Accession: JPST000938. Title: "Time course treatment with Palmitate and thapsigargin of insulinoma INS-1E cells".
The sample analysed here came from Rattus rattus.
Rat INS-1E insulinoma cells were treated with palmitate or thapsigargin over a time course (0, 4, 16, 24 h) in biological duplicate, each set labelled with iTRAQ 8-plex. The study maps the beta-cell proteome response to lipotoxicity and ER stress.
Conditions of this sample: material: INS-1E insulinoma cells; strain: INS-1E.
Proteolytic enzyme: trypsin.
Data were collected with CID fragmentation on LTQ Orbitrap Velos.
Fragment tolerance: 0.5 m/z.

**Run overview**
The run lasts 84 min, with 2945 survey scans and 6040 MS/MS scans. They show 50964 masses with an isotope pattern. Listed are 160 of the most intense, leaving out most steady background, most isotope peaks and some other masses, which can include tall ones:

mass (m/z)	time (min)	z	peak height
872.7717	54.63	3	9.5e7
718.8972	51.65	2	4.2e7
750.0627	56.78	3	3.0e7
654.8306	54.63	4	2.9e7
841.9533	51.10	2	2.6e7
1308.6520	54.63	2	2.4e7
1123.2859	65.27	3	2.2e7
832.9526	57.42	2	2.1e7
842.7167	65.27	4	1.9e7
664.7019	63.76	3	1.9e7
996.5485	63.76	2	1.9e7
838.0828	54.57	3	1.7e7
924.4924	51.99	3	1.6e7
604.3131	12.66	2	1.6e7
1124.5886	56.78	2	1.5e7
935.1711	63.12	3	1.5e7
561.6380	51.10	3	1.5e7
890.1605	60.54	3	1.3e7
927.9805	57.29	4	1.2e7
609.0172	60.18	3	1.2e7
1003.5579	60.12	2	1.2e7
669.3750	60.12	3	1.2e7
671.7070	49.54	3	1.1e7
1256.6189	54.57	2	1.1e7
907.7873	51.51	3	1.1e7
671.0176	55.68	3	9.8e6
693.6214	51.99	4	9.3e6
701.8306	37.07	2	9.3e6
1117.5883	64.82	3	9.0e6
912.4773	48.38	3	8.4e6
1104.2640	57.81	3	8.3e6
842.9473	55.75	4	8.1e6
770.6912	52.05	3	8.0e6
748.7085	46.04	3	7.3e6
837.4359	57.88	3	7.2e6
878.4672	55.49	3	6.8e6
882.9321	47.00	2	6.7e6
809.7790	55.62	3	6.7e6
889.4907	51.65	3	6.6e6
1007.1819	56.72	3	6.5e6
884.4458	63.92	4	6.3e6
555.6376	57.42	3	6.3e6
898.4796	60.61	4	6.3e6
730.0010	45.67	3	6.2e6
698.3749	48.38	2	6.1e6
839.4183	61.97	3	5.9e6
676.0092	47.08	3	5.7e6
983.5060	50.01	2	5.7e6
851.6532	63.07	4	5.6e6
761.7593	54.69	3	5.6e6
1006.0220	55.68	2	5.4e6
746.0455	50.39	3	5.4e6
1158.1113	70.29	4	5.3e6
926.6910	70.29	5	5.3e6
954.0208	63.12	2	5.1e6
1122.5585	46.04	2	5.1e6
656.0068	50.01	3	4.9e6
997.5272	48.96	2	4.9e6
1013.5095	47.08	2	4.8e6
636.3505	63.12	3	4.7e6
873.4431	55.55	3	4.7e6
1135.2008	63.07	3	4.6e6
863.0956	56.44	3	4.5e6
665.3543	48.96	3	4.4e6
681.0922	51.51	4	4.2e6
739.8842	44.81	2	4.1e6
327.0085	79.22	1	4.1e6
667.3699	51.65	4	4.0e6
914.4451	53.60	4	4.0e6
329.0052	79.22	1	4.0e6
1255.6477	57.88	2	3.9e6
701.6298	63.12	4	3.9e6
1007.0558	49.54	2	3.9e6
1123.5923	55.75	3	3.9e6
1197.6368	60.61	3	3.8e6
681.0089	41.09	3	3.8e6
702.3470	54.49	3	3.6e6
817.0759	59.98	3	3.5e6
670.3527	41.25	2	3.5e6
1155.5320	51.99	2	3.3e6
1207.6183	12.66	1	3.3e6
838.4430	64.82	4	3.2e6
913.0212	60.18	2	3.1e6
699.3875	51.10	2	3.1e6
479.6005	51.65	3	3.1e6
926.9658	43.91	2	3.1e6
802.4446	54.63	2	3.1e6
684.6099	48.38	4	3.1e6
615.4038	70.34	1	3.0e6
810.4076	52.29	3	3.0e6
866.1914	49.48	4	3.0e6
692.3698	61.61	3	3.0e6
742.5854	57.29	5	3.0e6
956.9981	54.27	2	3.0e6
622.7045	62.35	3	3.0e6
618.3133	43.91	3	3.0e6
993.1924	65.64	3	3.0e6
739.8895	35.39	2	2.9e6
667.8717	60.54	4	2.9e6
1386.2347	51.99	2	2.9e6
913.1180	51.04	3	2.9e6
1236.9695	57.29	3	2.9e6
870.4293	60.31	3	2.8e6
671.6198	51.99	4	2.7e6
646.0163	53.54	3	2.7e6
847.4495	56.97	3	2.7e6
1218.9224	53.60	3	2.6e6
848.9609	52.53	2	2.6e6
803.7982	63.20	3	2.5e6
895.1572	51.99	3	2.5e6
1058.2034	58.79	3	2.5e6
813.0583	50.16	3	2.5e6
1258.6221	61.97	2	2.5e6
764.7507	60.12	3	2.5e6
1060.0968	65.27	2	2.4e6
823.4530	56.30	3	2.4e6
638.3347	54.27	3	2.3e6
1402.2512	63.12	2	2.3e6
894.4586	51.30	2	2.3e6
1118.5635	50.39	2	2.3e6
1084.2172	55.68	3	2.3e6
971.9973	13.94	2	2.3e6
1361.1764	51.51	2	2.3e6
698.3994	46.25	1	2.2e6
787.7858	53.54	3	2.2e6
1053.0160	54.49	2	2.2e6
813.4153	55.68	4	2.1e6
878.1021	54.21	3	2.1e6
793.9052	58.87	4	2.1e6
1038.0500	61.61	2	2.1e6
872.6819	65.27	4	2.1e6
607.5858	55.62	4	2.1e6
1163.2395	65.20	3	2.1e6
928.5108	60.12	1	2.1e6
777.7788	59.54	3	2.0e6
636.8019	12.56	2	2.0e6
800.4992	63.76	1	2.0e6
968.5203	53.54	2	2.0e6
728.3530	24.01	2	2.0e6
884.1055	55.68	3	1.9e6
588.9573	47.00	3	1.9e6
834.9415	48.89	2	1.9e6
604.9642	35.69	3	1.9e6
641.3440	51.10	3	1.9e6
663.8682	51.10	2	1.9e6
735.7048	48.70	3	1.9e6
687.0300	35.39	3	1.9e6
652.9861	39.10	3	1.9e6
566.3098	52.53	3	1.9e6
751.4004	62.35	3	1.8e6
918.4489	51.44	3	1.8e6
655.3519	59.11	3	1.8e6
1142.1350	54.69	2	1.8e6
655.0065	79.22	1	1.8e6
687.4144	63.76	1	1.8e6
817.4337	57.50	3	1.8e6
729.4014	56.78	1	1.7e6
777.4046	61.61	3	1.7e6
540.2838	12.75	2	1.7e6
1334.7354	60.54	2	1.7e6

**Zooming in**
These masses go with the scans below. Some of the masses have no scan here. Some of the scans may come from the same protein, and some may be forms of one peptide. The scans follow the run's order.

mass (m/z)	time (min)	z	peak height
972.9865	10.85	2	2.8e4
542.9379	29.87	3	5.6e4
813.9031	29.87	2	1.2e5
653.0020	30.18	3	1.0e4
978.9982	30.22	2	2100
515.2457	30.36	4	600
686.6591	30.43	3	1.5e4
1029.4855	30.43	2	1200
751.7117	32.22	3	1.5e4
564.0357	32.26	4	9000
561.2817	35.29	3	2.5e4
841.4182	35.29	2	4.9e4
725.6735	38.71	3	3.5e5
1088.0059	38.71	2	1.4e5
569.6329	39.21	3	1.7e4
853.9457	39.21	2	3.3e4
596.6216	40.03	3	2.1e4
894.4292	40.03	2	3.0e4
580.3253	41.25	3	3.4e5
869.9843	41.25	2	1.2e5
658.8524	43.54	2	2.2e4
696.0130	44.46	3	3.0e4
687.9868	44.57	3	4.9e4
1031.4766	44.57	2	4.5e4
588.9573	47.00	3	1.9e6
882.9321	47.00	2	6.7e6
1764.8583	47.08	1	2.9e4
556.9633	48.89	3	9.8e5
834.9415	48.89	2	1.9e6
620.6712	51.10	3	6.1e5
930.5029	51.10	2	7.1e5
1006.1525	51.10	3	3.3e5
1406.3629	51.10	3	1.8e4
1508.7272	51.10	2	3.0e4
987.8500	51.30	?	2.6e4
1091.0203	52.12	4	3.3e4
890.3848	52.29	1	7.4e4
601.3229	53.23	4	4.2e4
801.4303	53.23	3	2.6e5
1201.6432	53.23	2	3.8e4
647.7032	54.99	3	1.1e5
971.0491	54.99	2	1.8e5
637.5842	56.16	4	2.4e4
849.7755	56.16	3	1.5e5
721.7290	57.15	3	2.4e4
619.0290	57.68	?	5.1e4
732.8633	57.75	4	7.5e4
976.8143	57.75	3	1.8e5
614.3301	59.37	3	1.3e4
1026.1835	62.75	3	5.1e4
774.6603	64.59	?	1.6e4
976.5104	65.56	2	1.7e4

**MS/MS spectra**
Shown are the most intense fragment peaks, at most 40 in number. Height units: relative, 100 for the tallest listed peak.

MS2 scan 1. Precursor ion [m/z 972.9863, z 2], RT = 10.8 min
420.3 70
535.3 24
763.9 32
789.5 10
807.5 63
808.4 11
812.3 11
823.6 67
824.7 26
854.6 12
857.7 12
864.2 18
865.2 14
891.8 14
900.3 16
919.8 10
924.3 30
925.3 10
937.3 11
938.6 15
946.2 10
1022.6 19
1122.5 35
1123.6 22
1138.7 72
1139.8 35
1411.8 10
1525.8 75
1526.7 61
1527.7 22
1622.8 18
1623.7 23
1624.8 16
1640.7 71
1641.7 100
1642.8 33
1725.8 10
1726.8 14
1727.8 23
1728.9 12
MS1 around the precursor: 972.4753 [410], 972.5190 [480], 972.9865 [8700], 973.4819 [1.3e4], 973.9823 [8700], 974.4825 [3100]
Assignments: y4 at 823.6; y5 at 938.6; y7 at 1138.7; y11 at 1525.8; y11 2+ at 763.9; b1 at 420.3; b5 at 807.5; b8 at 1122.5; b5-H2O at 789.5; b5 iso1 at 808.4; y4 iso1 at 824.7; b8 iso1 at 1123.6; y7 iso1 at 1139.8; y11 iso1 at 1526.7
Putative IDs: {"(+304.21)-N(+0.98)SNADAEDK(+304.21)SER": "favoured"}

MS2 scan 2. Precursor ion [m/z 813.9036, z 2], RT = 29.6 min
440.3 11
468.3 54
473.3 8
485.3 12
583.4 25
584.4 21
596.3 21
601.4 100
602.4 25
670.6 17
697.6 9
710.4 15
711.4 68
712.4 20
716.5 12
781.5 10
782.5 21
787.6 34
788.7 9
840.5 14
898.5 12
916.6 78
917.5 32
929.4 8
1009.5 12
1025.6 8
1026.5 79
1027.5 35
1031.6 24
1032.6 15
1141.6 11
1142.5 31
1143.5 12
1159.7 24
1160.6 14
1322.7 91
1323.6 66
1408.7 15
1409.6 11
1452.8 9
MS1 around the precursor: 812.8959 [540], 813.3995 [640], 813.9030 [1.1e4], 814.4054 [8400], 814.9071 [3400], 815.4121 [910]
Assignments: y4 at 473.3; y5 at 601.4; y6 at 716.5; y7 at 787.6; y8 at 916.6; y9 at 1031.6; y10 at 1159.7; b1 at 468.3; b2 at 596.3; b3 at 711.4; b4 at 840.5; b6 at 1026.5; b10 at 1452.8; y5-H2O at 583.4; y8-H2O at 898.5; y10-H2O at 1141.6; y10-NH3 at 1142.5; b6-NH3 at 1009.5; b9-NH3 at 1322.7; a1 at 440.3; y5 iso1 at 602.4; b3 iso1 at 712.4; y7 iso1 at 788.7; y8 iso1 at 917.5; b6 iso1 at 1027.5; y9 iso1 at 1032.6; y10-NH3 iso1 at 1143.5; y10 iso1 at 1160.6; b9-NH3 iso1 at 1323.6
Putative IDs: {"(+304.21)-YQDEADQNALR": "secure"}

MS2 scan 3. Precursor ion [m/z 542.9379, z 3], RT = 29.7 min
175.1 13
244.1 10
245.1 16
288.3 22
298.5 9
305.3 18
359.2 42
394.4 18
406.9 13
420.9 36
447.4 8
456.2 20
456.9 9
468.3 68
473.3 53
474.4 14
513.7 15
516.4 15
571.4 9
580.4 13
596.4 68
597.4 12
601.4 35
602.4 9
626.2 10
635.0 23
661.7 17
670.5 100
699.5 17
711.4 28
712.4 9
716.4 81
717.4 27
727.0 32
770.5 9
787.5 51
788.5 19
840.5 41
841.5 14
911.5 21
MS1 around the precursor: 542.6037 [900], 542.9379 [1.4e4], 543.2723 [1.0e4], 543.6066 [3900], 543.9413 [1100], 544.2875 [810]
The same neutral mass as scan 2, in a different charge state and at about the same time. Shared peaks include that scan's b1, b2, b3, b4, y4, y5, y6 and y7.
Assignments: y1 at 175.1; y2 at 288.3; y4 at 473.3; y5 at 601.4; y6 at 716.4; y7 at 787.5; y7 2+ at 394.4; y9 2+ at 516.4; y10 2+ at 580.4; b1 at 468.3; b2 at 596.4; b3 at 711.4; b4 at 840.5; b4 2+ at 420.9; b5 at 911.5; b6 2+ at 513.7; b8 2+ at 635.0; b9 2+ at 670.5; b10 2+ at 727.0; y7-NH3 at 770.5; y10-H2O 2+ at 571.4; b5-H2O 2+ at 447.4; y3 or y6 2+ at 359.2; b5 2+ or y4-NH3 at 456.2; y4 iso1 at 474.4; b2 iso1 at 597.4; y5 iso1 at 602.4; b3 iso1 at 712.4; y6 iso1 at 717.4; y7 iso1 at 788.5; b4 iso1 at 841.5
Putative IDs: {"(+304.21)-YQDEADQNALR": "secure"}

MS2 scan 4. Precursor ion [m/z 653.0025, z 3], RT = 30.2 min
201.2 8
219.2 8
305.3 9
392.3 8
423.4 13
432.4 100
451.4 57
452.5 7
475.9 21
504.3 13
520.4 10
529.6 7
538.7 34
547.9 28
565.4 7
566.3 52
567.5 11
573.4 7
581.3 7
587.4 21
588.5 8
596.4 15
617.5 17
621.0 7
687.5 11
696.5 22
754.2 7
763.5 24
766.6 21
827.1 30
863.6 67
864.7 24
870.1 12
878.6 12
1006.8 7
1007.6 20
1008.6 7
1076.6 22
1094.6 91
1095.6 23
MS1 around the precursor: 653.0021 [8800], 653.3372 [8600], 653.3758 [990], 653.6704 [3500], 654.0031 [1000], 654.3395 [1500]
Assignments: y1 at 451.4; y2 at 566.3; y4 at 766.6; y5 at 863.6; y5 2+ at 432.4; y6 2+ at 475.9; b1 at 392.3; b2 at 520.4; b5 at 763.5; b7 at 1007.6; b7 2+ at 504.3; b8 at 1094.6; b8 2+ at 547.9; b9 2+ at 596.4; b11 2+ at 696.5; b12 2+ at 754.2; b4-NH3 at 617.5; b8-H2O at 1076.6; b8-H2O 2+ at 538.7; b9-H2O 2+ at 587.4; b11-H2O 2+ at 687.5; y1 iso1 at 452.5; y2 iso1 at 567.5; y5 iso1 at 864.7; b7 iso1 at 1008.6; b8 iso1 at 1095.6
Putative IDs: {"(+304.21)-SQGGEDESPLSDK(+304.21)": "secure"}

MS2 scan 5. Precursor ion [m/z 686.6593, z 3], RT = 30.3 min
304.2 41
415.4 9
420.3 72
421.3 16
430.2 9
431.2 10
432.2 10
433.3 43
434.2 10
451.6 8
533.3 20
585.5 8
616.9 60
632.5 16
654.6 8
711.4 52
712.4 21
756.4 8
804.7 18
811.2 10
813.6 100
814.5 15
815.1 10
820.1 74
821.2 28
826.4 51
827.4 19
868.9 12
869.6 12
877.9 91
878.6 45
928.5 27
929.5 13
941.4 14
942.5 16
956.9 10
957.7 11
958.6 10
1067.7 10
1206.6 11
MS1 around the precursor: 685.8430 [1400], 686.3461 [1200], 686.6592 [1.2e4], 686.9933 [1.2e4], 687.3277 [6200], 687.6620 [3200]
Assignments: y2 at 304.2; y3 at 433.3; y5 at 711.4; y6 at 826.4; y7 at 941.4; y13 2+ at 820.1; b1 at 420.3; b2 at 533.3; b3 at 632.5; b8 2+ at 616.9; b11 2+ at 813.6; b12 2+ at 877.9; b13 2+ at 942.5; y13-H2O 2+ at 811.2; b11-H2O 2+ at 804.7; b1 iso1 at 421.3; y3 iso1 at 434.2; y5 iso1 at 712.4; y6 iso1 at 827.4
Putative IDs: {"(+304.21)-DLVRNSQDDYDEER": "secure"}

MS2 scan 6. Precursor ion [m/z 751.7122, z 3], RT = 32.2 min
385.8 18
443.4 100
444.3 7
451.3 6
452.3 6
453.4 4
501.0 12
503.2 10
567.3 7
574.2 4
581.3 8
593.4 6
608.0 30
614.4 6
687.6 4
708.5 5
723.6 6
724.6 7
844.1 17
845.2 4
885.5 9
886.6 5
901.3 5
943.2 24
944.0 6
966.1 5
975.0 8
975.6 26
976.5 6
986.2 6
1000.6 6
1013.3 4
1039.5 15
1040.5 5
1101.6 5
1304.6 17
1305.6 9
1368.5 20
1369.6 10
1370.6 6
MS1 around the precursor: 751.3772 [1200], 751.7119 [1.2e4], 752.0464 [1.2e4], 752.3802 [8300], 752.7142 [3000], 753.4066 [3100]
Assignments: y1 at 451.3; y2 at 614.4; y3 2+ at 385.8; y4 at 885.5; y4 2+ at 443.4; y5 at 1000.6; y5 2+ at 501.0; y6 at 1101.6; y7 2+ at 608.0; y12 2+ at 844.1; b1 at 452.3; b2 at 567.3; b7 at 1039.5; b10 at 1368.5; y4 iso1 at 886.6; b7 iso1 at 1040.5; b10 iso1 at 1369.6
Putative IDs: {"(+304.21)-M(+15.99)DATANDITN(+0.98)DRYK(+304.21)": "secure"}

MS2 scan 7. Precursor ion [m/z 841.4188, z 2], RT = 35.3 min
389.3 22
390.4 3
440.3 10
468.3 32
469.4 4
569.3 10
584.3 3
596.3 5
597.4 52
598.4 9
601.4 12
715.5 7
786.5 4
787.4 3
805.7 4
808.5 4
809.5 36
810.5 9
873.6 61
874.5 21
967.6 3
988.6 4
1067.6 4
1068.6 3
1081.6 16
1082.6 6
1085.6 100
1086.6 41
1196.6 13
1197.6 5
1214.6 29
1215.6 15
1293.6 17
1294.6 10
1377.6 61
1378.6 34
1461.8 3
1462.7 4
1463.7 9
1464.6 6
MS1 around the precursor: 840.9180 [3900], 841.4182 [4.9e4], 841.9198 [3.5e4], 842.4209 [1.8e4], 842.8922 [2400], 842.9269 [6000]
Assignments: y3 at 389.3; y5 at 601.4; y6 at 715.5; y7 at 786.5; y8 at 873.6; y9 at 988.6; y10 at 1085.6; y11 at 1214.6; b1 at 468.3; b2 at 597.4; b4 at 809.5; b6 at 967.6; b7 at 1081.6; b9 at 1293.6; y5-NH3 at 584.3; y10-H2O at 1067.6; y11-H2O at 1196.6; b10-NH3 at 1377.6; a1 at 440.3; a2 at 569.3; y3 iso1 at 390.4; b1 iso1 at 469.4; b2 iso1 at 598.4; y7 iso1 at 787.4; b4 iso1 at 810.5; y8 iso1 at 874.5; b7 iso1 at 1082.6; y10 iso1 at 1086.6; y11 iso1 at 1215.6; b9 iso1 at 1294.6; b10-NH3 iso1 at 1378.6
Putative IDs: {"(+304.21)-YEPDSANPDTLR": "secure"}

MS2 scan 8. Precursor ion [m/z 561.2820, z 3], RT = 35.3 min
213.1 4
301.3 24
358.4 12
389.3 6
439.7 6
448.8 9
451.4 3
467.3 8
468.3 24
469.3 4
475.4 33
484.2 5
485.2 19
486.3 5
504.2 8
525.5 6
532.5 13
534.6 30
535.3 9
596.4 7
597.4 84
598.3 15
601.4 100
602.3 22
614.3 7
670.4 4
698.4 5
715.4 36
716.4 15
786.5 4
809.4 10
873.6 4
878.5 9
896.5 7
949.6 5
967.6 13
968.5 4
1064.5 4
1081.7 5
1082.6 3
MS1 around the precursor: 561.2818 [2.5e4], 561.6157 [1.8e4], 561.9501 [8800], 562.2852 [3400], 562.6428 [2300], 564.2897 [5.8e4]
Same neutral mass as scan 7, in a different charge state and at about the same time. The peaks in common include that scan's b4, b6, b7, y3, y5, y6, y7 and y8.
Assignments: y3 at 389.3; y4 at 504.2; y5 at 601.4; y5 2+ at 301.3; y6 at 715.4; y6 2+ at 358.4; y7 at 786.5; y8 at 873.6; b1 at 468.3; b2 at 597.4; b4 at 809.4; b5 at 896.5; b5 2+ at 448.8; b6 at 967.6; b6 2+ at 484.2; b7 at 1081.7; b5-H2O at 878.5; b6-H2O at 949.6; b6-H2O 2+ at 475.4; b7-NH3 at 1064.5; b7-H2O 2+ at 532.5; b1 iso1 at 469.3; b2 iso1 at 598.3; y5 iso1 at 602.3; y6 iso1 at 716.4; b6 iso1 at 968.5; b7 iso1 at 1082.6
Putative IDs: {"(+304.21)-YEPDSANPDTLR": "secure"}

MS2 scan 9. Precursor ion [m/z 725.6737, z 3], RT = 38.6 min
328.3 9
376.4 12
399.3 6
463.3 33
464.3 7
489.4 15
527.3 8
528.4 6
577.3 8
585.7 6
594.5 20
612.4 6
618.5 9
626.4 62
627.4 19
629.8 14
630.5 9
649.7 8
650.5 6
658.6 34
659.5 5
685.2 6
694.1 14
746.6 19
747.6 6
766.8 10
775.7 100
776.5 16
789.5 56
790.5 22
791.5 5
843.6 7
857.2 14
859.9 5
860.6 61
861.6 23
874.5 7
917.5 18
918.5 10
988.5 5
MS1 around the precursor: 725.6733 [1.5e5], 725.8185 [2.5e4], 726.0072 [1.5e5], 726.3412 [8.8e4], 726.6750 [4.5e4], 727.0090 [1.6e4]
Assignments: y3 at 463.3; y4 at 626.4; y5 at 789.5; y6 at 917.5; y7 at 988.5; y10 2+ at 658.6; b1 at 376.4; b2 at 489.4; b3 at 618.5; b4 at 746.6; b5 at 860.6; b8 2+ at 594.5; b9 2+ at 629.8; b10 2+ at 694.1; b11 2+ at 775.7; b12 2+ at 857.2; b5-NH3 at 843.6; b11-H2O 2+ at 766.8; y3 iso1 at 464.3; y4 iso1 at 627.4; b4 iso1 at 747.6; y5 iso1 at 790.5; b5 iso1 at 861.6; y6 iso1 at 918.5
Putative IDs: {"(+304.21)-ALEQNPDDAQYYC(+57.02)QR": "secure"}

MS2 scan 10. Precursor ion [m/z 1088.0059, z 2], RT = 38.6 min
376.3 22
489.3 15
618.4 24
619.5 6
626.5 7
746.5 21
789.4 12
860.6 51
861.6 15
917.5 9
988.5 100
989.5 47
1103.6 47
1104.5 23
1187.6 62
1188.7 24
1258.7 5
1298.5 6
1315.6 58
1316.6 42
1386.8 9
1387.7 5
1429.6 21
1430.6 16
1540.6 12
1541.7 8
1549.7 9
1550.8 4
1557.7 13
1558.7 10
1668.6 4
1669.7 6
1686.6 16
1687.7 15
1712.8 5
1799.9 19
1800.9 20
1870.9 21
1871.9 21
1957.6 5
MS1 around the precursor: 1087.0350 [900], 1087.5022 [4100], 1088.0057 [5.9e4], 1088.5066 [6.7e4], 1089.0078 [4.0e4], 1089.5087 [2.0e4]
The same neutral mass as scan 9, in a different charge state and at about the same time. Shared peaks include scan 9's b2, b3, b4, b5, y4, y5, y6 and y7.
Assignments: y4 at 626.5; y5 at 789.4; y6 at 917.5; y7 at 988.5; y8 at 1103.6; y10 at 1315.6; y11 at 1429.6; y12 at 1557.7; y13 at 1686.6; y14 at 1799.9; b1 at 376.3; b2 at 489.3; b3 at 618.4; b4 at 746.5; b5 at 860.6; b8 at 1187.6; b9 at 1258.7; b10 at 1386.8; b11 at 1549.7; b12 at 1712.8; y10-NH3 at 1298.5; y12-NH3 at 1540.6; y13-H2O at 1668.6; y13-NH3 at 1669.7; b3 iso1 at 619.5; b5 iso1 at 861.6; y7 iso1 at 989.5; y8 iso1 at 1104.5; b8 iso1 at 1188.7; y10 iso1 at 1316.6; b10 iso1 at 1387.7; y11 iso1 at 1430.6; y12-NH3 iso1 at 1541.7; b11 iso1 at 1550.8; y12 iso1 at 1558.7; y13 iso1 at 1687.7; y14 iso1 at 1800.9
Putative IDs: {"(+304.21)-ALEQNPDDAQYYC(+57.02)QR": "secure"}

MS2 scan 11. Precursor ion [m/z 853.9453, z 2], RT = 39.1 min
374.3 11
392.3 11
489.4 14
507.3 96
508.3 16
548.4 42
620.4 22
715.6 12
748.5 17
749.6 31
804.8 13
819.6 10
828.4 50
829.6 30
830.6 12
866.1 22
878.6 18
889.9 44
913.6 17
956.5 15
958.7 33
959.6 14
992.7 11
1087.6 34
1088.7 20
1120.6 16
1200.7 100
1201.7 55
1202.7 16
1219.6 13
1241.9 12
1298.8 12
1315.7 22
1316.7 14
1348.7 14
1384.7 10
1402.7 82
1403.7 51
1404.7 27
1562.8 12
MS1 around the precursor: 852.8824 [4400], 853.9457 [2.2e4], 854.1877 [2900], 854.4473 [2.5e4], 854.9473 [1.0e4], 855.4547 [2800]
Assignments: y7 at 715.6; y8 at 829.6; y9 at 958.7; y10 at 1087.6; y11 at 1200.7; y12 at 1315.7; b1 at 392.3; b2 at 507.3; b3 at 620.4; b4 at 749.6; b5 at 878.6; b6 at 992.7; b8 at 1120.6; b9 at 1219.6; b10 at 1348.7; y12-NH3 at 1298.8; b2-H2O at 489.4; b2 iso1 at 508.3; y8 iso1 at 830.6; y9 iso1 at 959.6; y10 iso1 at 1088.7; y11 iso1 at 1201.7; y12 iso1 at 1316.7
Putative IDs: {"(+304.21)-SDIEENGAVEIAR": "secure"}

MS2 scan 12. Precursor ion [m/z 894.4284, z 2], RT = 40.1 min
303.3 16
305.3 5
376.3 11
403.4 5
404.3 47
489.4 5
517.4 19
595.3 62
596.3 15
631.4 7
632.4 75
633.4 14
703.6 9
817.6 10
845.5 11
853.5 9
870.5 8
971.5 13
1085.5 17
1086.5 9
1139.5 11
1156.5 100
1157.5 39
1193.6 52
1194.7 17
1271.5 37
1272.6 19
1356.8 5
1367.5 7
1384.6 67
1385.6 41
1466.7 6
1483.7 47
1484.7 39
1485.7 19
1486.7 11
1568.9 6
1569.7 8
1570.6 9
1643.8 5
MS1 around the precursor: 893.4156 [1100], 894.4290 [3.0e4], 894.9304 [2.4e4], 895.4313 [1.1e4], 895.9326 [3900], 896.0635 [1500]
Assignments: y2 at 303.3; y4 at 595.3; y6 at 870.5; y7 at 971.5; y8 at 1085.5; y9 at 1156.5; y10 at 1271.5; y11 at 1384.6; b1 at 404.3; b2 at 517.4; b3 at 632.4; b4 at 703.6; b5 at 817.6; b8 at 1193.6; b9 at 1356.8; y9-NH3 at 1139.5; y11-NH3 at 1367.5; a1 at 376.3; a2 at 489.4; y4 iso1 at 596.3; b3 iso1 at 633.4; y8 iso1 at 1086.5; y9 iso1 at 1157.5; b8 iso1 at 1194.7; y10 iso1 at 1272.6; y11 iso1 at 1385.6
Putative IDs: {"(+304.21)-VLDANTC(+57.02)DYEQR": "secure"}

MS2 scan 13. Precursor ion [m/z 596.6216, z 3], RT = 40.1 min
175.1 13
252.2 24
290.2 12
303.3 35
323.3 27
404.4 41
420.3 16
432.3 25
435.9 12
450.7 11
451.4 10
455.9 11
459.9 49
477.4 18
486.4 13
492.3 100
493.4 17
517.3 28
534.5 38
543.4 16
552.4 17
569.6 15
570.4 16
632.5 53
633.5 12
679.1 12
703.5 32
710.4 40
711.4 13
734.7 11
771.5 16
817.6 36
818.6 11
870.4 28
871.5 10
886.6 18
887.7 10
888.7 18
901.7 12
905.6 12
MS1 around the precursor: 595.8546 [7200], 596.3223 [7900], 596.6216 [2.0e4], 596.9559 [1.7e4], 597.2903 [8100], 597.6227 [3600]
The same neutral mass as scan 12, in a different charge state and at about the same time. Recurring here: that scan's b1, b3, b4, b5, y2 and y6.
Assignments: y1 at 175.1; y2 at 303.3; y3 at 432.3; y5 at 710.4; y6 at 870.4; y6 2+ at 435.9; y7 2+ at 486.4; y8 2+ at 543.4; b1 at 404.4; b3 at 632.5; b4 at 703.5; b5 at 817.6; b6 2+ at 459.9; b9 2+ at 679.1; y7-H2O 2+ at 477.4; y8-H2O 2+ at 534.5; b3 iso1 at 633.5; y5 iso1 at 711.4; b5 iso1 at 818.6; y6 iso1 at 871.5
Putative IDs: {"(+304.21)-VLDANTC(+57.02)DYEQR": "secure"}

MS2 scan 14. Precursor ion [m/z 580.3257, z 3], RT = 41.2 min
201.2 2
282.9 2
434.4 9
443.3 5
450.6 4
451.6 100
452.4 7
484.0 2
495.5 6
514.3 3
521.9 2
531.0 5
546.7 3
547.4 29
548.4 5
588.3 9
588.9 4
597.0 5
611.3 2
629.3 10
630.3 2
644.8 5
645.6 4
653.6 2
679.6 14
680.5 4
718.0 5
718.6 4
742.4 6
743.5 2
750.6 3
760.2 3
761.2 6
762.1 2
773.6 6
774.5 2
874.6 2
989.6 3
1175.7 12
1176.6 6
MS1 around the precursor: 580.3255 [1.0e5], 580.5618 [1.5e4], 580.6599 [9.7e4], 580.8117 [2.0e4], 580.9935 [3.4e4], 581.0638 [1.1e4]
Assignments: y1 at 451.6; y2 2+ at 282.9; y3 at 679.6; y4 at 750.6; y8 2+ at 597.0; b2 at 547.4; b4 at 773.6; b5 at 874.6; b6 at 989.6; b6 2+ at 495.5; b7 2+ at 531.0; b8 at 1175.7; b7-H2O 2+ at 521.9; b1 or y1-NH3 at 434.4; b8 2+ or y8-H2O 2+ at 588.3; y1 iso1 at 452.4; y3 iso1 at 680.5; b4 iso1 at 774.5; b8 iso1 at 1176.6
Putative IDs: {"(+304.21)-ELPETDADLK(+304.21)": "secure"}

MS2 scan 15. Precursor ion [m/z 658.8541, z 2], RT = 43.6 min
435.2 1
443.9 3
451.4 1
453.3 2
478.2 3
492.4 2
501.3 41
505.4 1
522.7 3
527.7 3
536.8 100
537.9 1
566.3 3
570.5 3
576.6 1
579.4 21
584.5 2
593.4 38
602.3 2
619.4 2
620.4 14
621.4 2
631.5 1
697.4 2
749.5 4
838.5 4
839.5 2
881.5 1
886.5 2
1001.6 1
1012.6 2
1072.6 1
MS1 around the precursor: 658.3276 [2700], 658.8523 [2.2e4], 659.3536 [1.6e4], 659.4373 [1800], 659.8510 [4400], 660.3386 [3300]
Assignments: b3 at 620.4; b4 at 749.5; b5 at 886.5; b5 2+ at 443.9; b6 at 1001.6; b6 2+ at 501.3; b7 at 1072.6; b7 2+ at 536.8; b8 2+ at 593.4; b3 iso1 at 621.4
Putative IDs: {"(+304.21)-SIDEHDAII": "secure"}

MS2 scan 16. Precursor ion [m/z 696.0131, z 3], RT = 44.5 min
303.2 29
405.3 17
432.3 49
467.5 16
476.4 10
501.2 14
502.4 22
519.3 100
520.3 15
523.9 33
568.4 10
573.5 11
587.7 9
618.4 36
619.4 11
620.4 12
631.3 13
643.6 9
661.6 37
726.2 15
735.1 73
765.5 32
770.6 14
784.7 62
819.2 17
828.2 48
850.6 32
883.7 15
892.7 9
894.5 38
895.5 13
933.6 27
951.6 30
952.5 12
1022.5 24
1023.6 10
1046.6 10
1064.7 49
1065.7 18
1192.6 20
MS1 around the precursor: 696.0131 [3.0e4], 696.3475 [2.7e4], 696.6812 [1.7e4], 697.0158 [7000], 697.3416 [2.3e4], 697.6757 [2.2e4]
Assignments: y2 at 303.2; y3 at 432.3; y4 at 519.3; y5 at 618.4; y6 at 765.5; y7 at 894.5; y8 at 1022.5; y9 2+ at 568.4; b3 at 620.4; b5 at 850.6; b6 at 951.6; b6 2+ at 476.4; b7 at 1064.7; b8 at 1192.6; b9 2+ at 661.6; b10 2+ at 735.1; b11 2+ at 784.7; b12 2+ at 828.2; b13 2+ at 892.7; b6-H2O at 933.6; b7-H2O at 1046.6; b7-H2O 2+ at 523.9; b10-H2O 2+ at 726.2; b12-H2O 2+ at 819.2; b13-H2O 2+ at 883.7; y4 iso1 at 520.3; y5 iso1 at 619.4; y7 iso1 at 895.5; b6 iso1 at 952.5; y8 iso1 at 1023.6; b7 iso1 at 1065.7
Putative IDs: {"(+304.21)-SLDTETLQEM(+15.99)VSEQR": "secure"}

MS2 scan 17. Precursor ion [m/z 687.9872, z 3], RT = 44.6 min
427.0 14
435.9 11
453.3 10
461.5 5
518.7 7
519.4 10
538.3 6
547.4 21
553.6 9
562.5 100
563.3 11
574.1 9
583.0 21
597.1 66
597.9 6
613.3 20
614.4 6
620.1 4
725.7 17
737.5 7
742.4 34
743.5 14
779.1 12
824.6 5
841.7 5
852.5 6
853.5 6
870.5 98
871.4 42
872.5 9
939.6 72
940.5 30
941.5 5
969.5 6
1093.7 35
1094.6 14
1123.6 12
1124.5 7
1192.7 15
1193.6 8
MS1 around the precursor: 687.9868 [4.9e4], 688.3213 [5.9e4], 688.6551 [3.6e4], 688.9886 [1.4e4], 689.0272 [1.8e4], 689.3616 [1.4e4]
Assignments: y3 at 453.3; y4 at 613.3; y5 at 742.4; y6 at 870.5; y6 2+ at 435.9; y7 at 969.5; y9 at 1123.6; y9 2+ at 562.5; y10 2+ at 620.1; b2 at 519.4; b3 at 737.5; b4 at 824.6; b5 at 939.6; b7 at 1093.7; b7 2+ at 547.4; b8 at 1192.7; b8 2+ at 597.1; b10 2+ at 725.7; y6-H2O at 852.5; y6-NH3 at 853.5; b7-H2O 2+ at 538.3; y4 iso1 at 614.4; y5 iso1 at 743.5; y6 iso1 at 871.4; b5 iso1 at 940.5; b7 iso1 at 1094.6; y9 iso1 at 1124.5; b8 iso1 at 1193.6
Putative IDs: {"(+304.21)-TLW(+31.99)SDPGVQEC(+57.02)YDR": "probable"}

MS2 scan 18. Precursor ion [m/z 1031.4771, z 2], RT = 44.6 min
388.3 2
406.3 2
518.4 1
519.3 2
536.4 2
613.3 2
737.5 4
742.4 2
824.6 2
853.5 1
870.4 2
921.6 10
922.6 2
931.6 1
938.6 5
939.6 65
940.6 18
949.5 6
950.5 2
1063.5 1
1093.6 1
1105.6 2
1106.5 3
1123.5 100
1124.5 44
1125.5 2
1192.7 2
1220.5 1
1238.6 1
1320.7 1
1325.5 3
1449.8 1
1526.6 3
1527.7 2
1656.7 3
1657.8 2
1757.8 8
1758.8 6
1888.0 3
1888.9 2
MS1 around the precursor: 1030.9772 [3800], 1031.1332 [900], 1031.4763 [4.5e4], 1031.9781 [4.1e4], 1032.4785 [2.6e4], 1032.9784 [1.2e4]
The same neutral mass as scan 17, in a different charge state and at about the same time. Recurring here: that scan's b4, b5, b7, b8, y4, y5, y6 and y9.
Assignments: y4 at 613.3; y5 at 742.4; y6 at 870.4; y9 at 1123.5; y11 at 1325.5; y13 at 1656.7; b1 at 406.3; b3 at 737.5; b4 at 824.6; b5 at 939.6; b7 at 1093.6; b8 at 1192.7; b9 at 1320.7; b10 at 1449.8; b13 at 1888.0; y9-H2O at 1105.6; y9-NH3 at 1106.5; y12-NH3 at 1526.6; b5-H2O at 921.6; b5 iso1 at 940.6; y9 iso1 at 1124.5; y12-NH3 iso1 at 1527.7; y13 iso1 at 1657.8; b13 iso1 at 1888.9
Putative IDs: {"(+304.21)-TLW(+31.99)SDPGVQEC(+57.02)YDR": "probable"}

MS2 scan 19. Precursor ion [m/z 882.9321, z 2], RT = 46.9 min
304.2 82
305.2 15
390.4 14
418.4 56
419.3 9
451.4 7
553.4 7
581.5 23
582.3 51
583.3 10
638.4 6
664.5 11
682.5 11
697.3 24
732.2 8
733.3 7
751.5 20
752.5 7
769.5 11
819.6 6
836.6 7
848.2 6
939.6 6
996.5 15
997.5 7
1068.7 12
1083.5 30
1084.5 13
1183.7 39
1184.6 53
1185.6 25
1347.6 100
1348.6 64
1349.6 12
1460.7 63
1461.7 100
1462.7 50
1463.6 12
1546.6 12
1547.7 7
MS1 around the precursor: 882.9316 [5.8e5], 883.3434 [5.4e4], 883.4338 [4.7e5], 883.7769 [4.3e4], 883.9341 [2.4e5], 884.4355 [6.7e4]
Assignments: y2 at 304.2; y4 at 582.3; y5 at 697.3; y8 at 996.5; y9 at 1083.5; y10 at 1184.6; y11 at 1347.6; b1 at 418.4; b2 at 581.5; b3 at 682.5; b4 at 769.5; b6 at 939.6; b7 at 1068.7; b8 at 1183.7; b10 at 1461.7; b3-H2O at 664.5; b4-H2O at 751.5; a1 at 390.4; a2 at 553.4; y4 iso1 at 583.3; y8 iso1 at 997.5; y9 iso1 at 1084.5; y10 iso1 at 1185.6; y11 iso1 at 1348.6; b10 iso1 at 1462.7
Putative IDs: {"(+304.21)-IYTSIGEDYDER": "secure"}

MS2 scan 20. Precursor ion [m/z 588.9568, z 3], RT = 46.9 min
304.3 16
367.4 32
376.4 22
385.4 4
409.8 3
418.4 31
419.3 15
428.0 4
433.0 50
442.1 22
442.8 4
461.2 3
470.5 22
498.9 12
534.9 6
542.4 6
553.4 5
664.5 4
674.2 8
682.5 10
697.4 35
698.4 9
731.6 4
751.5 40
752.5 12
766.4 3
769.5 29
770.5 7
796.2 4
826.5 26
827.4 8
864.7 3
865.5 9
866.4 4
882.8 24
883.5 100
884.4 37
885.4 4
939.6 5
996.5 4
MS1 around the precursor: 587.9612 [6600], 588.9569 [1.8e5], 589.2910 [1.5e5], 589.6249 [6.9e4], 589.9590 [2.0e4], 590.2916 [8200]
The same neutral mass as scan 19, in a different charge state and at about the same time. The peaks in common include that scan's b1, b3, b4, b6, y2, y5 and y8.
Assignments: y2 at 304.3; y3 at 419.3; y5 at 697.4; y6 at 826.5; y7 at 883.5; y8 at 996.5; y8 2+ at 498.9; y9 2+ at 542.4; b1 at 418.4; b3 at 682.5; b4 at 769.5; b6 at 939.6; b6 2+ at 470.5; b7 2+ at 534.9; b9 2+ at 674.2; b10 2+ at 731.6; b11 2+ at 796.2; y7-H2O at 865.5; b3-H2O at 664.5; b4-H2O at 751.5; a2 at 553.4; b5 2+ or y7 2+ at 442.1; y5 iso1 at 698.4; b4-H2O iso1 at 752.5; b4 iso1 at 770.5; y6 iso1 at 827.4; y7 iso1 at 884.4
Putative IDs: {"(+304.21)-IYTSIGEDYDER": "secure"}

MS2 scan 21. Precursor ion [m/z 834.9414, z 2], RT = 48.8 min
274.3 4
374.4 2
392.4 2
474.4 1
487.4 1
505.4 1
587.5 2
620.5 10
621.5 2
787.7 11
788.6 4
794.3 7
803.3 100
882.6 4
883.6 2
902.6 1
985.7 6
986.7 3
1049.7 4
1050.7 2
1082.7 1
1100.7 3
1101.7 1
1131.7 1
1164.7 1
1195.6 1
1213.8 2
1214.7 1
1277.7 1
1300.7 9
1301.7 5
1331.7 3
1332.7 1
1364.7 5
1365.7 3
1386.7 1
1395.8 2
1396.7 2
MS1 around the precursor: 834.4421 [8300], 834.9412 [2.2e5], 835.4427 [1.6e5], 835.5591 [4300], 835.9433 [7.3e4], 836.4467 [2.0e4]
Assignments: y2 at 274.3; y4 at 474.4; y5 at 587.5; y7 at 787.7; y9 at 1049.7; b1 at 392.4; b2 at 505.4; b3 at 620.5; b5 at 882.6; b7 at 1082.7; b10 at 1395.8; b2-H2O at 487.4; b3 iso1 at 621.5; y7 iso1 at 788.6; b5 iso1 at 883.6; y9 iso1 at 1050.7; b10 iso1 at 1396.7
Putative IDs: {"(+304.21)-SLDM(+15.99)DSIIAEVR": "secure"}

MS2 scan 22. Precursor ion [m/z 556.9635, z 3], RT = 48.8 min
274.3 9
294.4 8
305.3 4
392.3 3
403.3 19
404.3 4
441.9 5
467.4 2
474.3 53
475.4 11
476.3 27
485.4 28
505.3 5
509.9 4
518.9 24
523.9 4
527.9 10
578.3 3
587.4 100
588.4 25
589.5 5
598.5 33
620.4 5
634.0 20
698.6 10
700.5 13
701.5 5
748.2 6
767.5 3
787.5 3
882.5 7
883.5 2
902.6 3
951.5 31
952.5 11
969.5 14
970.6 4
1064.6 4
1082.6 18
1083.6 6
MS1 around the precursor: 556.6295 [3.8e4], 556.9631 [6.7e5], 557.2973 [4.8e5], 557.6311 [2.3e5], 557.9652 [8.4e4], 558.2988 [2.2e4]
Same neutral mass as scan 21, in a different charge state and at about the same time. Shared peaks include scan 21's b2, b3, b5, b7, y2, y4, y5 and y7.
Assignments: y2 at 274.3; y3 at 403.3; y4 at 474.3; y5 at 587.4; y5 2+ at 294.4; y6 at 700.5; y7 at 787.5; y8 at 902.6; b1 at 392.3; b2 at 505.3; b3 at 620.4; b4 at 767.5; b5 at 882.5; b6 at 969.5; b6 2+ at 485.4; b7 at 1082.6; b8 2+ at 598.5; b9 2+ at 634.0; b10 2+ at 698.6; b11 2+ at 748.2; b6-H2O at 951.5; b6-H2O 2+ at 476.3; b7-H2O at 1064.6; y3 iso1 at 404.3; y4 iso1 at 475.4; y5 iso1 at 588.4; y6 iso1 at 701.5; b5 iso1 at 883.5; b6-H2O iso1 at 952.5; b6 iso1 at 970.6; b7 iso1 at 1083.6
Putative IDs: {"(+304.21)-SLDM(+15.99)DSIIAEVR": "secure"}

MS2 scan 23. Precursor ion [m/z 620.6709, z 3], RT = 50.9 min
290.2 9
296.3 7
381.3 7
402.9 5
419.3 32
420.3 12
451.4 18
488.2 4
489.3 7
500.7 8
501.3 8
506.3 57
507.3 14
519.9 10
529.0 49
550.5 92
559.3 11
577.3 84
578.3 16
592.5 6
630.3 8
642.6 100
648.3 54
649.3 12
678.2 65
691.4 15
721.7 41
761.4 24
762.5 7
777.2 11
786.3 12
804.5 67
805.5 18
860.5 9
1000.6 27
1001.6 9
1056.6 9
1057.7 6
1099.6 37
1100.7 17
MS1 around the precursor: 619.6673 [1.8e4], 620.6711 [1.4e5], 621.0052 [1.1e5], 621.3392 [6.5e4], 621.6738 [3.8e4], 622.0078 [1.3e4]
Assignments: y2 at 290.2; y3 at 419.3; y4 at 506.3; y5 at 577.3; y6 at 648.3; y7 at 761.4; y7 2+ at 381.3; y8 at 860.5; y10 at 1056.6; y10 2+ at 529.0; b3 at 691.4; b4 at 804.5; b4 2+ at 402.9; b5 2+ at 451.4; b6 at 1000.6; b7 at 1099.6; b7 2+ at 550.5; b9 2+ at 642.6; b10 2+ at 678.2; b11 2+ at 721.7; b12 2+ at 786.3; y4-H2O at 488.2; y4-NH3 at 489.3; y5-H2O at 559.3; y6-H2O at 630.3; y10-H2O 2+ at 519.9; b12-H2O 2+ at 777.2; y3 iso1 at 420.3; y4 iso1 at 507.3; y5 iso1 at 578.3; y6 iso1 at 649.3; y7 iso1 at 762.5; b4 iso1 at 805.5; b6 iso1 at 1001.6; y10 iso1 at 1057.7; b7 iso1 at 1100.7
Putative IDs: {"(+304.21)-QEEIPVVIAASEDR": "secure"}

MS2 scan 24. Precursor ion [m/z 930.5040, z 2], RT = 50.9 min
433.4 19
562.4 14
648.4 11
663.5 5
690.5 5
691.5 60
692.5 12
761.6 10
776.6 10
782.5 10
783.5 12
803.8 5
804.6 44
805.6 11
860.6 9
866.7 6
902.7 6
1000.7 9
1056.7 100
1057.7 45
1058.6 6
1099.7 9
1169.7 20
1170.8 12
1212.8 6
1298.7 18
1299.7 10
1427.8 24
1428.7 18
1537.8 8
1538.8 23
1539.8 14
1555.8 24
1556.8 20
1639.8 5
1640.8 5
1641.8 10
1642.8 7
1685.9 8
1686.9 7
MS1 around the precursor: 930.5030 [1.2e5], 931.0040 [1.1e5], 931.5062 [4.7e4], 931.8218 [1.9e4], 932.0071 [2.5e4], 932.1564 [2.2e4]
Same neutral mass as scan 23, at another charge and at about the same time. Recurring here: that scan's b3, b4, b6, b7, y6, y7, y8 and y10.
Assignments: y6 at 648.4; y7 at 761.6; y8 at 860.6; y10 at 1056.7; y11 at 1169.7; y12 at 1298.7; y13 at 1427.8; b1 at 433.4; b2 at 562.4; b3 at 691.5; b4 at 804.6; b6 at 1000.7; b7 at 1099.7; b8 at 1212.8; b13 at 1685.9; a3 at 663.5; a4 at 776.6; b3 iso1 at 692.5; b4 iso1 at 805.6; y10 iso1 at 1057.7; y11 iso1 at 1170.8; y12 iso1 at 1299.7; y13 iso1 at 1428.7; b13 iso1 at 1686.9
Putative IDs: {"(+304.21)-QEEIPVVIAASEDR": "secure"}

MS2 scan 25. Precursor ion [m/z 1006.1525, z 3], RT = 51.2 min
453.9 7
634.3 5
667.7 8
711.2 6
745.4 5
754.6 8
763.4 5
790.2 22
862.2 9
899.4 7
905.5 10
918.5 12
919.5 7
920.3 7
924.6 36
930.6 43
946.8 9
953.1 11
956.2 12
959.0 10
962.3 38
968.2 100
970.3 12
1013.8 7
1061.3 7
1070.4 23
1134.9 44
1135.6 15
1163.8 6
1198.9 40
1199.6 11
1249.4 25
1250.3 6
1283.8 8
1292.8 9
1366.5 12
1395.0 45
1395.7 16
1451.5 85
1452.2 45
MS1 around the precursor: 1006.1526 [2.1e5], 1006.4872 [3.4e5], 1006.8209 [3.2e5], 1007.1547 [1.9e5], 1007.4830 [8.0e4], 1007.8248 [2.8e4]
Assignments: b5 2+ at 453.9; b9 2+ at 667.7; b11 2+ at 754.6; b12 2+ at 790.2; b14 2+ at 862.2; b16 2+ at 970.3; b17 2+ at 1013.8; b18 2+ at 1070.4; b19 2+ at 1134.9; b21 2+ at 1198.9; b22 2+ at 1249.4; b23 2+ at 1292.8; b24 2+ at 1366.5; b25 2+ at 1395.0; b26 2+ at 1451.5
Putative IDs: {"(+304.21)-FLQGRPSQDSSAGSDTSLEGATSM(+15.99)GLP": "secure"}

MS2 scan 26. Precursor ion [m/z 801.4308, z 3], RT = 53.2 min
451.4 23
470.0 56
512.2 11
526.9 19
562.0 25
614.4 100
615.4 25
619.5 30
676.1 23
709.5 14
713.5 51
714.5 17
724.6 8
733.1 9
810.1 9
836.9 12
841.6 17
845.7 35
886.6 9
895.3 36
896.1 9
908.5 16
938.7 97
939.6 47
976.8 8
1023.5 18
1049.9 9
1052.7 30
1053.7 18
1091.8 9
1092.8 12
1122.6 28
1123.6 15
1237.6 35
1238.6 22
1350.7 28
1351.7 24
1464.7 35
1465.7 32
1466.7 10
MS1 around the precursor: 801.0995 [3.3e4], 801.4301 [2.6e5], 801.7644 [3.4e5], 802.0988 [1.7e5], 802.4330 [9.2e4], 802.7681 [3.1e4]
Assignments: y1 at 451.4; y2 at 614.4; y3 at 713.5; y5 at 841.6; y6 at 938.7; y6 2+ at 470.0; y7 at 1052.7; y7 2+ at 526.9; b4 at 709.5; b6 at 908.5; b7 at 1023.5; b8 at 1122.6; b8 2+ at 562.0; b9 at 1237.6; b9 2+ at 619.5; b10 at 1350.7; b10 2+ at 676.1; b11 at 1464.7; b11 2+ at 733.1; b13 2+ at 810.1; b14 2+ at 845.7; b15 2+ at 895.3; b16 2+ at 976.8; b11-NH3 2+ at 724.6; y2 iso1 at 615.4; y3 iso1 at 714.5; y6 iso1 at 939.6; y7 iso1 at 1053.7; b8 iso1 at 1123.6; b9 iso1 at 1238.6; b10 iso1 at 1351.7; b11 iso1 at 1465.7
Putative IDs: {"(+304.21)-AADFAQDVDINPGAVYK(+304.21)": "secure"}

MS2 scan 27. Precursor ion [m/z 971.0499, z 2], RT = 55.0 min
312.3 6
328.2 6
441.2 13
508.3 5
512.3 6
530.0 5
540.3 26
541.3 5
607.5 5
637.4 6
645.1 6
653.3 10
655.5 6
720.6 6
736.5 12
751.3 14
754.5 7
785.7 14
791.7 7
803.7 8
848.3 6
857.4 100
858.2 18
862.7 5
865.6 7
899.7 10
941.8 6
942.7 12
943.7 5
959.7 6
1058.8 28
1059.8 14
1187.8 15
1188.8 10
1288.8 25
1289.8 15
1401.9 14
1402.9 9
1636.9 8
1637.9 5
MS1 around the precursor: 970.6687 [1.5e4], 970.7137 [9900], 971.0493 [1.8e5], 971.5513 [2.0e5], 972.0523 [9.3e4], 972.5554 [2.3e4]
Assignments: y2 at 607.5; y3 at 720.6; y4 at 791.7; y5 at 862.7; y6 at 959.7; y7 at 1058.8; y7 2+ at 530.0; y8 at 1187.8; y9 at 1288.8; y9 2+ at 645.1; y10 at 1401.9; y11 2+ at 751.3; y13 2+ at 857.4; b4 at 441.2; b5 at 540.3; b6 at 653.3; b7 at 754.5; y6-H2O at 941.8; y6-NH3 at 942.7; b7-H2O at 736.5; b8-H2O at 865.6; a5 at 512.3; b5 iso1 at 541.3; y6-NH3 iso1 at 943.7; y7 iso1 at 1059.8; y8 iso1 at 1188.8; y9 iso1 at 1289.8; y10 iso1 at 1402.9
Putative IDs: {"(+42.01)-ADPDVLTEVPAALK(+304.21)R": "secure"}

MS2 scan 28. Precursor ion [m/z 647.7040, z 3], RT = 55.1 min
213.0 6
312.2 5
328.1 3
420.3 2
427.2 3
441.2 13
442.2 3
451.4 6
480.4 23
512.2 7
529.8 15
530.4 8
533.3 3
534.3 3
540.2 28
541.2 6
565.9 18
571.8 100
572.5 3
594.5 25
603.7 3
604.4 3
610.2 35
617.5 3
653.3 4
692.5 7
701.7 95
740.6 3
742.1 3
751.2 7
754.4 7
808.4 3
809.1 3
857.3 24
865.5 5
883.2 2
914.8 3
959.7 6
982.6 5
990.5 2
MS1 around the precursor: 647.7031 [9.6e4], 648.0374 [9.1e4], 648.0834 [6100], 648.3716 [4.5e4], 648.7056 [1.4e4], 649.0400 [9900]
Same neutral mass as scan 27, at another charge and at about the same time. Recurring here: that scan's b4, b5, b6, b7, y6, y7 2+, y11 2+ and y13 2+.
Assignments: y6 at 959.7; y6 2+ at 480.4; y7 2+ at 529.8; y8 2+ at 594.5; y10 2+ at 701.7; y11 2+ at 751.2; y12 2+ at 808.4; y13 2+ at 857.3; y13 3+ at 571.8; y14 2+ at 914.8; y14 3+ at 610.2; b4 at 441.2; b5 at 540.2; b6 at 653.3; b7 at 754.4; b9 at 982.6; y10-H2O 2+ at 692.5; y13-H2O 3+ at 565.9; b8-H2O at 865.5; b5 iso1 at 541.2
Putative IDs: {"(+42.01)-ADPDVLTEVPAALK(+304.21)R": "secure"}

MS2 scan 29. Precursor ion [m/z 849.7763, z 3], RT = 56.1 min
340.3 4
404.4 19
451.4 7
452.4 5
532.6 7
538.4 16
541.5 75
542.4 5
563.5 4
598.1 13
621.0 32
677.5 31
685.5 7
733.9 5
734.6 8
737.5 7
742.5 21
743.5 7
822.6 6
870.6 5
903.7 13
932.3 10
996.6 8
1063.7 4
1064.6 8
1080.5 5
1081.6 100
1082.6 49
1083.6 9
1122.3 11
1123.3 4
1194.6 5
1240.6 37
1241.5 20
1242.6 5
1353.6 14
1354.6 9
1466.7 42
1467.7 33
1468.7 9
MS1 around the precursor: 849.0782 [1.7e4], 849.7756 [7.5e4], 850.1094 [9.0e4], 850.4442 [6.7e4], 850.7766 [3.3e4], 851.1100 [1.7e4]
Assignments: y1 at 451.4; y2 at 538.4; y3 at 685.5; y4 at 742.5; y5 at 870.6; y7 at 1081.6; y7 2+ at 541.5; y8 at 1194.6; y8 2+ at 598.1; b1 at 404.4; b4 at 734.6; b6 at 996.6; b8 at 1240.6; b8 2+ at 621.0; b9 at 1353.6; b9 2+ at 677.5; b10 at 1466.7; b10 2+ at 733.9; b13 2+ at 903.7; b14 2+ at 932.3; y7-NH3 at 1064.6; y4 iso1 at 743.5; y7 iso1 at 1082.6; b8 iso1 at 1241.5; b9 iso1 at 1354.6; b10 iso1 at 1467.7
Putative IDs: {"(+304.21)-VSENDFEDLLPNQGFSK(+304.21)": "secure"}

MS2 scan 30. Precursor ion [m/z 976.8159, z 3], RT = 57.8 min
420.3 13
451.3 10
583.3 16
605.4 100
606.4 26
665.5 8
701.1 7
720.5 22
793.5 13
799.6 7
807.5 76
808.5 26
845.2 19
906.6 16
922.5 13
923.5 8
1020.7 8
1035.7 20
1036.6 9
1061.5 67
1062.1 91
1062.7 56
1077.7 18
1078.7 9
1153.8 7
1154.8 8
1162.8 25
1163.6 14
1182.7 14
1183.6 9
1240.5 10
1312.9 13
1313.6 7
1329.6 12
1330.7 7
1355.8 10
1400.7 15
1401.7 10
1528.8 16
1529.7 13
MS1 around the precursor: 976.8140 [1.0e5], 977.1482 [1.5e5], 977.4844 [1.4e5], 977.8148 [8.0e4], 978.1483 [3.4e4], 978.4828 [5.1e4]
Assignments: y1 at 451.3; y3 at 605.4; y4 at 720.5; y5 at 807.5; y6 at 906.6; y7 at 1020.7; y8 at 1077.7; b1 at 420.3; b2 at 583.3; b4 at 793.5; b5 at 922.5; b6 at 1035.7; b7 at 1182.7; b8 at 1329.6; b8 2+ at 665.5; b11 2+ at 845.2; b15 2+ at 1061.5; b17 2+ at 1162.8; b17-H2O 2+ at 1153.8; a7 at 1154.8; y10 or b9 at 1400.7; y11 or b10 at 1528.8; y3 iso1 at 606.4; y5 iso1 at 808.5; b5 iso1 at 923.5; b6 iso1 at 1036.6; y8 iso1 at 1078.7; b7 iso1 at 1183.6; b8 iso1 at 1330.7
Putative IDs: {"(+304.21)-DYPLELFM(+15.99)AQC(+57.02)YGNVSDPGK(+304.21)": "secure"}

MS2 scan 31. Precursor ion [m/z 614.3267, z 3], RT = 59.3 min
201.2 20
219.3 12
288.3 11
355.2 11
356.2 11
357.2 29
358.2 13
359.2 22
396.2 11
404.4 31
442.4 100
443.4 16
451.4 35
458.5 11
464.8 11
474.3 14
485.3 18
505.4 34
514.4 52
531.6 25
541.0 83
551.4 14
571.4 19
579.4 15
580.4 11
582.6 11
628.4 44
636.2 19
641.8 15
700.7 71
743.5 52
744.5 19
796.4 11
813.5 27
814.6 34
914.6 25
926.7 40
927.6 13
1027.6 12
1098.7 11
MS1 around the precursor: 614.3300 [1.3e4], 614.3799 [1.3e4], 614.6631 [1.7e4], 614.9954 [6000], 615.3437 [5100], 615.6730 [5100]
Assignments: y4 at 442.4; y5 at 571.4; y6 at 628.4; y7 at 743.5; y8 at 814.6; y9 2+ at 458.5; b1 at 404.4; b2 at 551.4; b4 at 813.5; b5 at 926.7; b6 at 1027.6; b7 at 1098.7; b9 2+ at 636.2; b10 2+ at 700.7; b7-H2O 2+ at 541.0; b6 2+ or y10 2+ at 514.4; y4 iso1 at 443.4; y7 iso1 at 744.5; b5 iso1 at 927.6
Putative IDs: {"(+304.21)-VFFDITADGEPLGR": "secure"}

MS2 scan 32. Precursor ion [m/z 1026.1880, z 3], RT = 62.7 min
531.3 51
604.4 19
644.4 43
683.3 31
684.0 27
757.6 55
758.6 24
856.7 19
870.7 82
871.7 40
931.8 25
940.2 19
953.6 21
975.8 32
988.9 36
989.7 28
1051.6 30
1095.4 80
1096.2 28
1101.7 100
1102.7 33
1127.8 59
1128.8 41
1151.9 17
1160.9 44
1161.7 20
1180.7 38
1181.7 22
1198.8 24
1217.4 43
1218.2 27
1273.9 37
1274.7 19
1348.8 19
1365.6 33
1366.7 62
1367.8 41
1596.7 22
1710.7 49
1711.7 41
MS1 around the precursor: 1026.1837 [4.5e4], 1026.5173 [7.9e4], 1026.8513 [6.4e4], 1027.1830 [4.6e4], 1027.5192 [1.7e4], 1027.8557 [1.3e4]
Assignments: y4 at 531.3; y5 at 644.4; y6 at 757.6; y7 at 870.7; y10 at 1127.8; y11 at 1198.8; y13 at 1366.7; y13 2+ at 684.0; y16 2+ at 856.7; b7 at 1051.6; b8 at 1180.7; b10 at 1365.6; b12 at 1596.7; b13 at 1710.7; b16 2+ at 975.8; b20 2+ at 1160.9; b21 2+ at 1217.4; b22 2+ at 1273.9; b19-H2O 2+ at 1095.4; b20-H2O 2+ at 1151.9; b15 2+ or y18-H2O 2+ at 940.2; b10-NH3 or y13-H2O at 1348.8; y6 iso1 at 758.6; y7 iso1 at 871.7; y10 iso1 at 1128.8; b8 iso1 at 1181.7; y13 iso1 at 1367.8; b13 iso1 at 1711.7
Putative IDs: {"(+304.21)-DC(+57.02)VGSEVENAC(+57.02)ANPAAGTVILLENLR": "probable"}

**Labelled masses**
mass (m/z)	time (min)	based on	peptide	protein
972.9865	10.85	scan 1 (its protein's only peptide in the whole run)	(+304.21)-N(+0.98)SNADAEDK(+304.21)SER (uncertain)	Pqbp1, if the peptide is right (rests on one peptide)
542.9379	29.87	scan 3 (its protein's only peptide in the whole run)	(+304.21)-YQDEADQNALR	Gtf3c1 (rests on one peptide)
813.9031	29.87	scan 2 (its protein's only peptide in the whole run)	(+304.21)-YQDEADQNALR	Gtf3c1 (rests on one peptide)
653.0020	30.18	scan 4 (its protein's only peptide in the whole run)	(+304.21)-SQGGEDESPLSDK(+304.21)	Maf1 (rests on one peptide)
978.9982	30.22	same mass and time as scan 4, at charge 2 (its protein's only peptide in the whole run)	(+304.21)-SQGGEDESPLSDK(+304.21)	Maf1 (rests on one peptide)
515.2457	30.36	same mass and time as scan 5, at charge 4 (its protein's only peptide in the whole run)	(+304.21)-DLVRNSQDDYDEER	Signal recognition particle subunit SRP72 (A6JCW4) (rests on one peptide)
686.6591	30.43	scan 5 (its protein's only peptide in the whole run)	(+304.21)-DLVRNSQDDYDEER	Signal recognition particle subunit SRP72 (A6JCW4) (rests on one peptide)
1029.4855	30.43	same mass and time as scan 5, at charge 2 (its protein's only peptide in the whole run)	(+304.21)-DLVRNSQDDYDEER	Signal recognition particle subunit SRP72 (A6JCW4) (rests on one peptide)
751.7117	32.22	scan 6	(+304.21)-M(+15.99)DATANDITN(+0.98)DRYK(+304.21)	Pdia4
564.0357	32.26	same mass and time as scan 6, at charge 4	(+304.21)-M(+15.99)DATANDITN(+0.98)DRYK(+304.21)	Pdia4
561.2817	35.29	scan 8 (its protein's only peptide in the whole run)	(+304.21)-YEPDSANPDTLR	Nsun2 (rests on one peptide)
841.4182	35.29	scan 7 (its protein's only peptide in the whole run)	(+304.21)-YEPDSANPDTLR	Nsun2 (rests on one peptide)
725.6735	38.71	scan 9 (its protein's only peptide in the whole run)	(+304.21)-ALEQNPDDAQYYC(+57.02)QR	Sugt1 (rests on one peptide)
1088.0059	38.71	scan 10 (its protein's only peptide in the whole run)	(+304.21)-ALEQNPDDAQYYC(+57.02)QR	Sugt1 (rests on one peptide)
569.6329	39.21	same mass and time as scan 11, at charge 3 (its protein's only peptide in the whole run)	(+304.21)-SDIEENGAVEIAR	Prkar2b (rests on one peptide)
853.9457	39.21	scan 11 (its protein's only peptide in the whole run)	(+304.21)-SDIEENGAVEIAR	Prkar2b (rests on one peptide)
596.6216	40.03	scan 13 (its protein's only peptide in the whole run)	(+304.21)-VLDANTC(+57.02)DYEQR	Mark1 (or a close relative) (rests on one peptide)
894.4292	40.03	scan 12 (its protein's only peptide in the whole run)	(+304.21)-VLDANTC(+57.02)DYEQR	Mark1 (or a close relative) (rests on one peptide)
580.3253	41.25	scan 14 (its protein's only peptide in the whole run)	(+304.21)-ELPETDADLK(+304.21)	Hpf1 (rests on one peptide)
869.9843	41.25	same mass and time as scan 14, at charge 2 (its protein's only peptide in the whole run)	(+304.21)-ELPETDADLK(+304.21)	Hpf1 (rests on one peptide)
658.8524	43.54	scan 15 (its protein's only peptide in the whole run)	(+304.21)-SIDEHDAII	Tmem123 (rests on one peptide)
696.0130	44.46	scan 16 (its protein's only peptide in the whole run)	(+304.21)-SLDTETLQEM(+15.99)VSEQR	Lrsam1 (rests on one peptide)
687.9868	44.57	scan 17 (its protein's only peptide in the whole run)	(+304.21)-TLW(+31.99)SDPGVQEC(+57.02)YDR	Gna11 (rests on one peptide)
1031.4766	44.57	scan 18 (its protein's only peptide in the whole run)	(+304.21)-TLW(+31.99)SDPGVQEC(+57.02)YDR	Gna11 (rests on one peptide)
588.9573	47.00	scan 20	(+304.21)-IYTSIGEDYDER	Phb1
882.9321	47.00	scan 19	(+304.21)-IYTSIGEDYDER	Phb1
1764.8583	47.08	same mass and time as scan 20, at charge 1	(+304.21)-IYTSIGEDYDER	Phb1
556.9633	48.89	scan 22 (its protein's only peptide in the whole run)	(+304.21)-SLDM(+15.99)DSIIAEVR	Krt8 (or a close relative) (rests on one peptide)
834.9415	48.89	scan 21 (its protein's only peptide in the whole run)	(+304.21)-SLDM(+15.99)DSIIAEVR	Krt8 (or a close relative) (rests on one peptide)
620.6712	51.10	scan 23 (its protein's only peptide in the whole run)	(+304.21)-QEEIPVVIAASEDR	Glt8d1 (rests on one peptide)
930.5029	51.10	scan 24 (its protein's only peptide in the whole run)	(+304.21)-QEEIPVVIAASEDR	Glt8d1 (rests on one peptide)
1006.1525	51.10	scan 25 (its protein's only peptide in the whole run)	(+304.21)-FLQGRPSQDSSAGSDTSLEGATSM(+15.99)GLP	Sarm1 (rests on one peptide)
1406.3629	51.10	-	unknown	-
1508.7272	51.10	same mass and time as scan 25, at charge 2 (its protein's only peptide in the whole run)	(+304.21)-FLQGRPSQDSSAGSDTSLEGATSM(+15.99)GLP	Sarm1 (rests on one peptide)
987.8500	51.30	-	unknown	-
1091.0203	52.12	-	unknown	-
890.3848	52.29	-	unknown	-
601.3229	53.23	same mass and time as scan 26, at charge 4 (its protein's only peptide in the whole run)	(+304.21)-AADFAQDVDINPGAVYK(+304.21)	Zfp462 (rests on one peptide)
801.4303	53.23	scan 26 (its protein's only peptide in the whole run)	(+304.21)-AADFAQDVDINPGAVYK(+304.21)	Zfp462 (rests on one peptide)
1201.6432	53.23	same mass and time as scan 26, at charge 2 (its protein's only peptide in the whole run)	(+304.21)-AADFAQDVDINPGAVYK(+304.21)	Zfp462 (rests on one peptide)
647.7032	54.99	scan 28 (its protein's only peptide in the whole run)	(+42.01)-ADPDVLTEVPAALK(+304.21)R	Gtf2e1 (rests on one peptide)
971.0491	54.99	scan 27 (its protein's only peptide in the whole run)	(+42.01)-ADPDVLTEVPAALK(+304.21)R	Gtf2e1 (rests on one peptide)
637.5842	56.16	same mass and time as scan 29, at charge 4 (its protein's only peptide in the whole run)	(+304.21)-VSENDFEDLLPNQGFSK(+304.21)	Gak (rests on one peptide)
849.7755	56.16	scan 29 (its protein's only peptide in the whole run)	(+304.21)-VSENDFEDLLPNQGFSK(+304.21)	Gak (rests on one peptide)
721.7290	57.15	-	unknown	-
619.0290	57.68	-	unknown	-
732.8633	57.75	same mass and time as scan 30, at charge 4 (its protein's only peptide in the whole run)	(+304.21)-DYPLELFM(+15.99)AQC(+57.02)YGNVSDPGK(+304.21)	Bckdha (rests on one peptide)
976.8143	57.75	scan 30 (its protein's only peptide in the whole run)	(+304.21)-DYPLELFM(+15.99)AQC(+57.02)YGNVSDPGK(+304.21)	Bckdha (rests on one peptide)
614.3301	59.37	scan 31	(+304.21)-VFFDITADGEPLGR	Ppia
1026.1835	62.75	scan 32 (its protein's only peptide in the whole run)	(+304.21)-DC(+57.02)VGSEVENAC(+57.02)ANPAAGTVILLENLR	Pgk1 (rests on one peptide)
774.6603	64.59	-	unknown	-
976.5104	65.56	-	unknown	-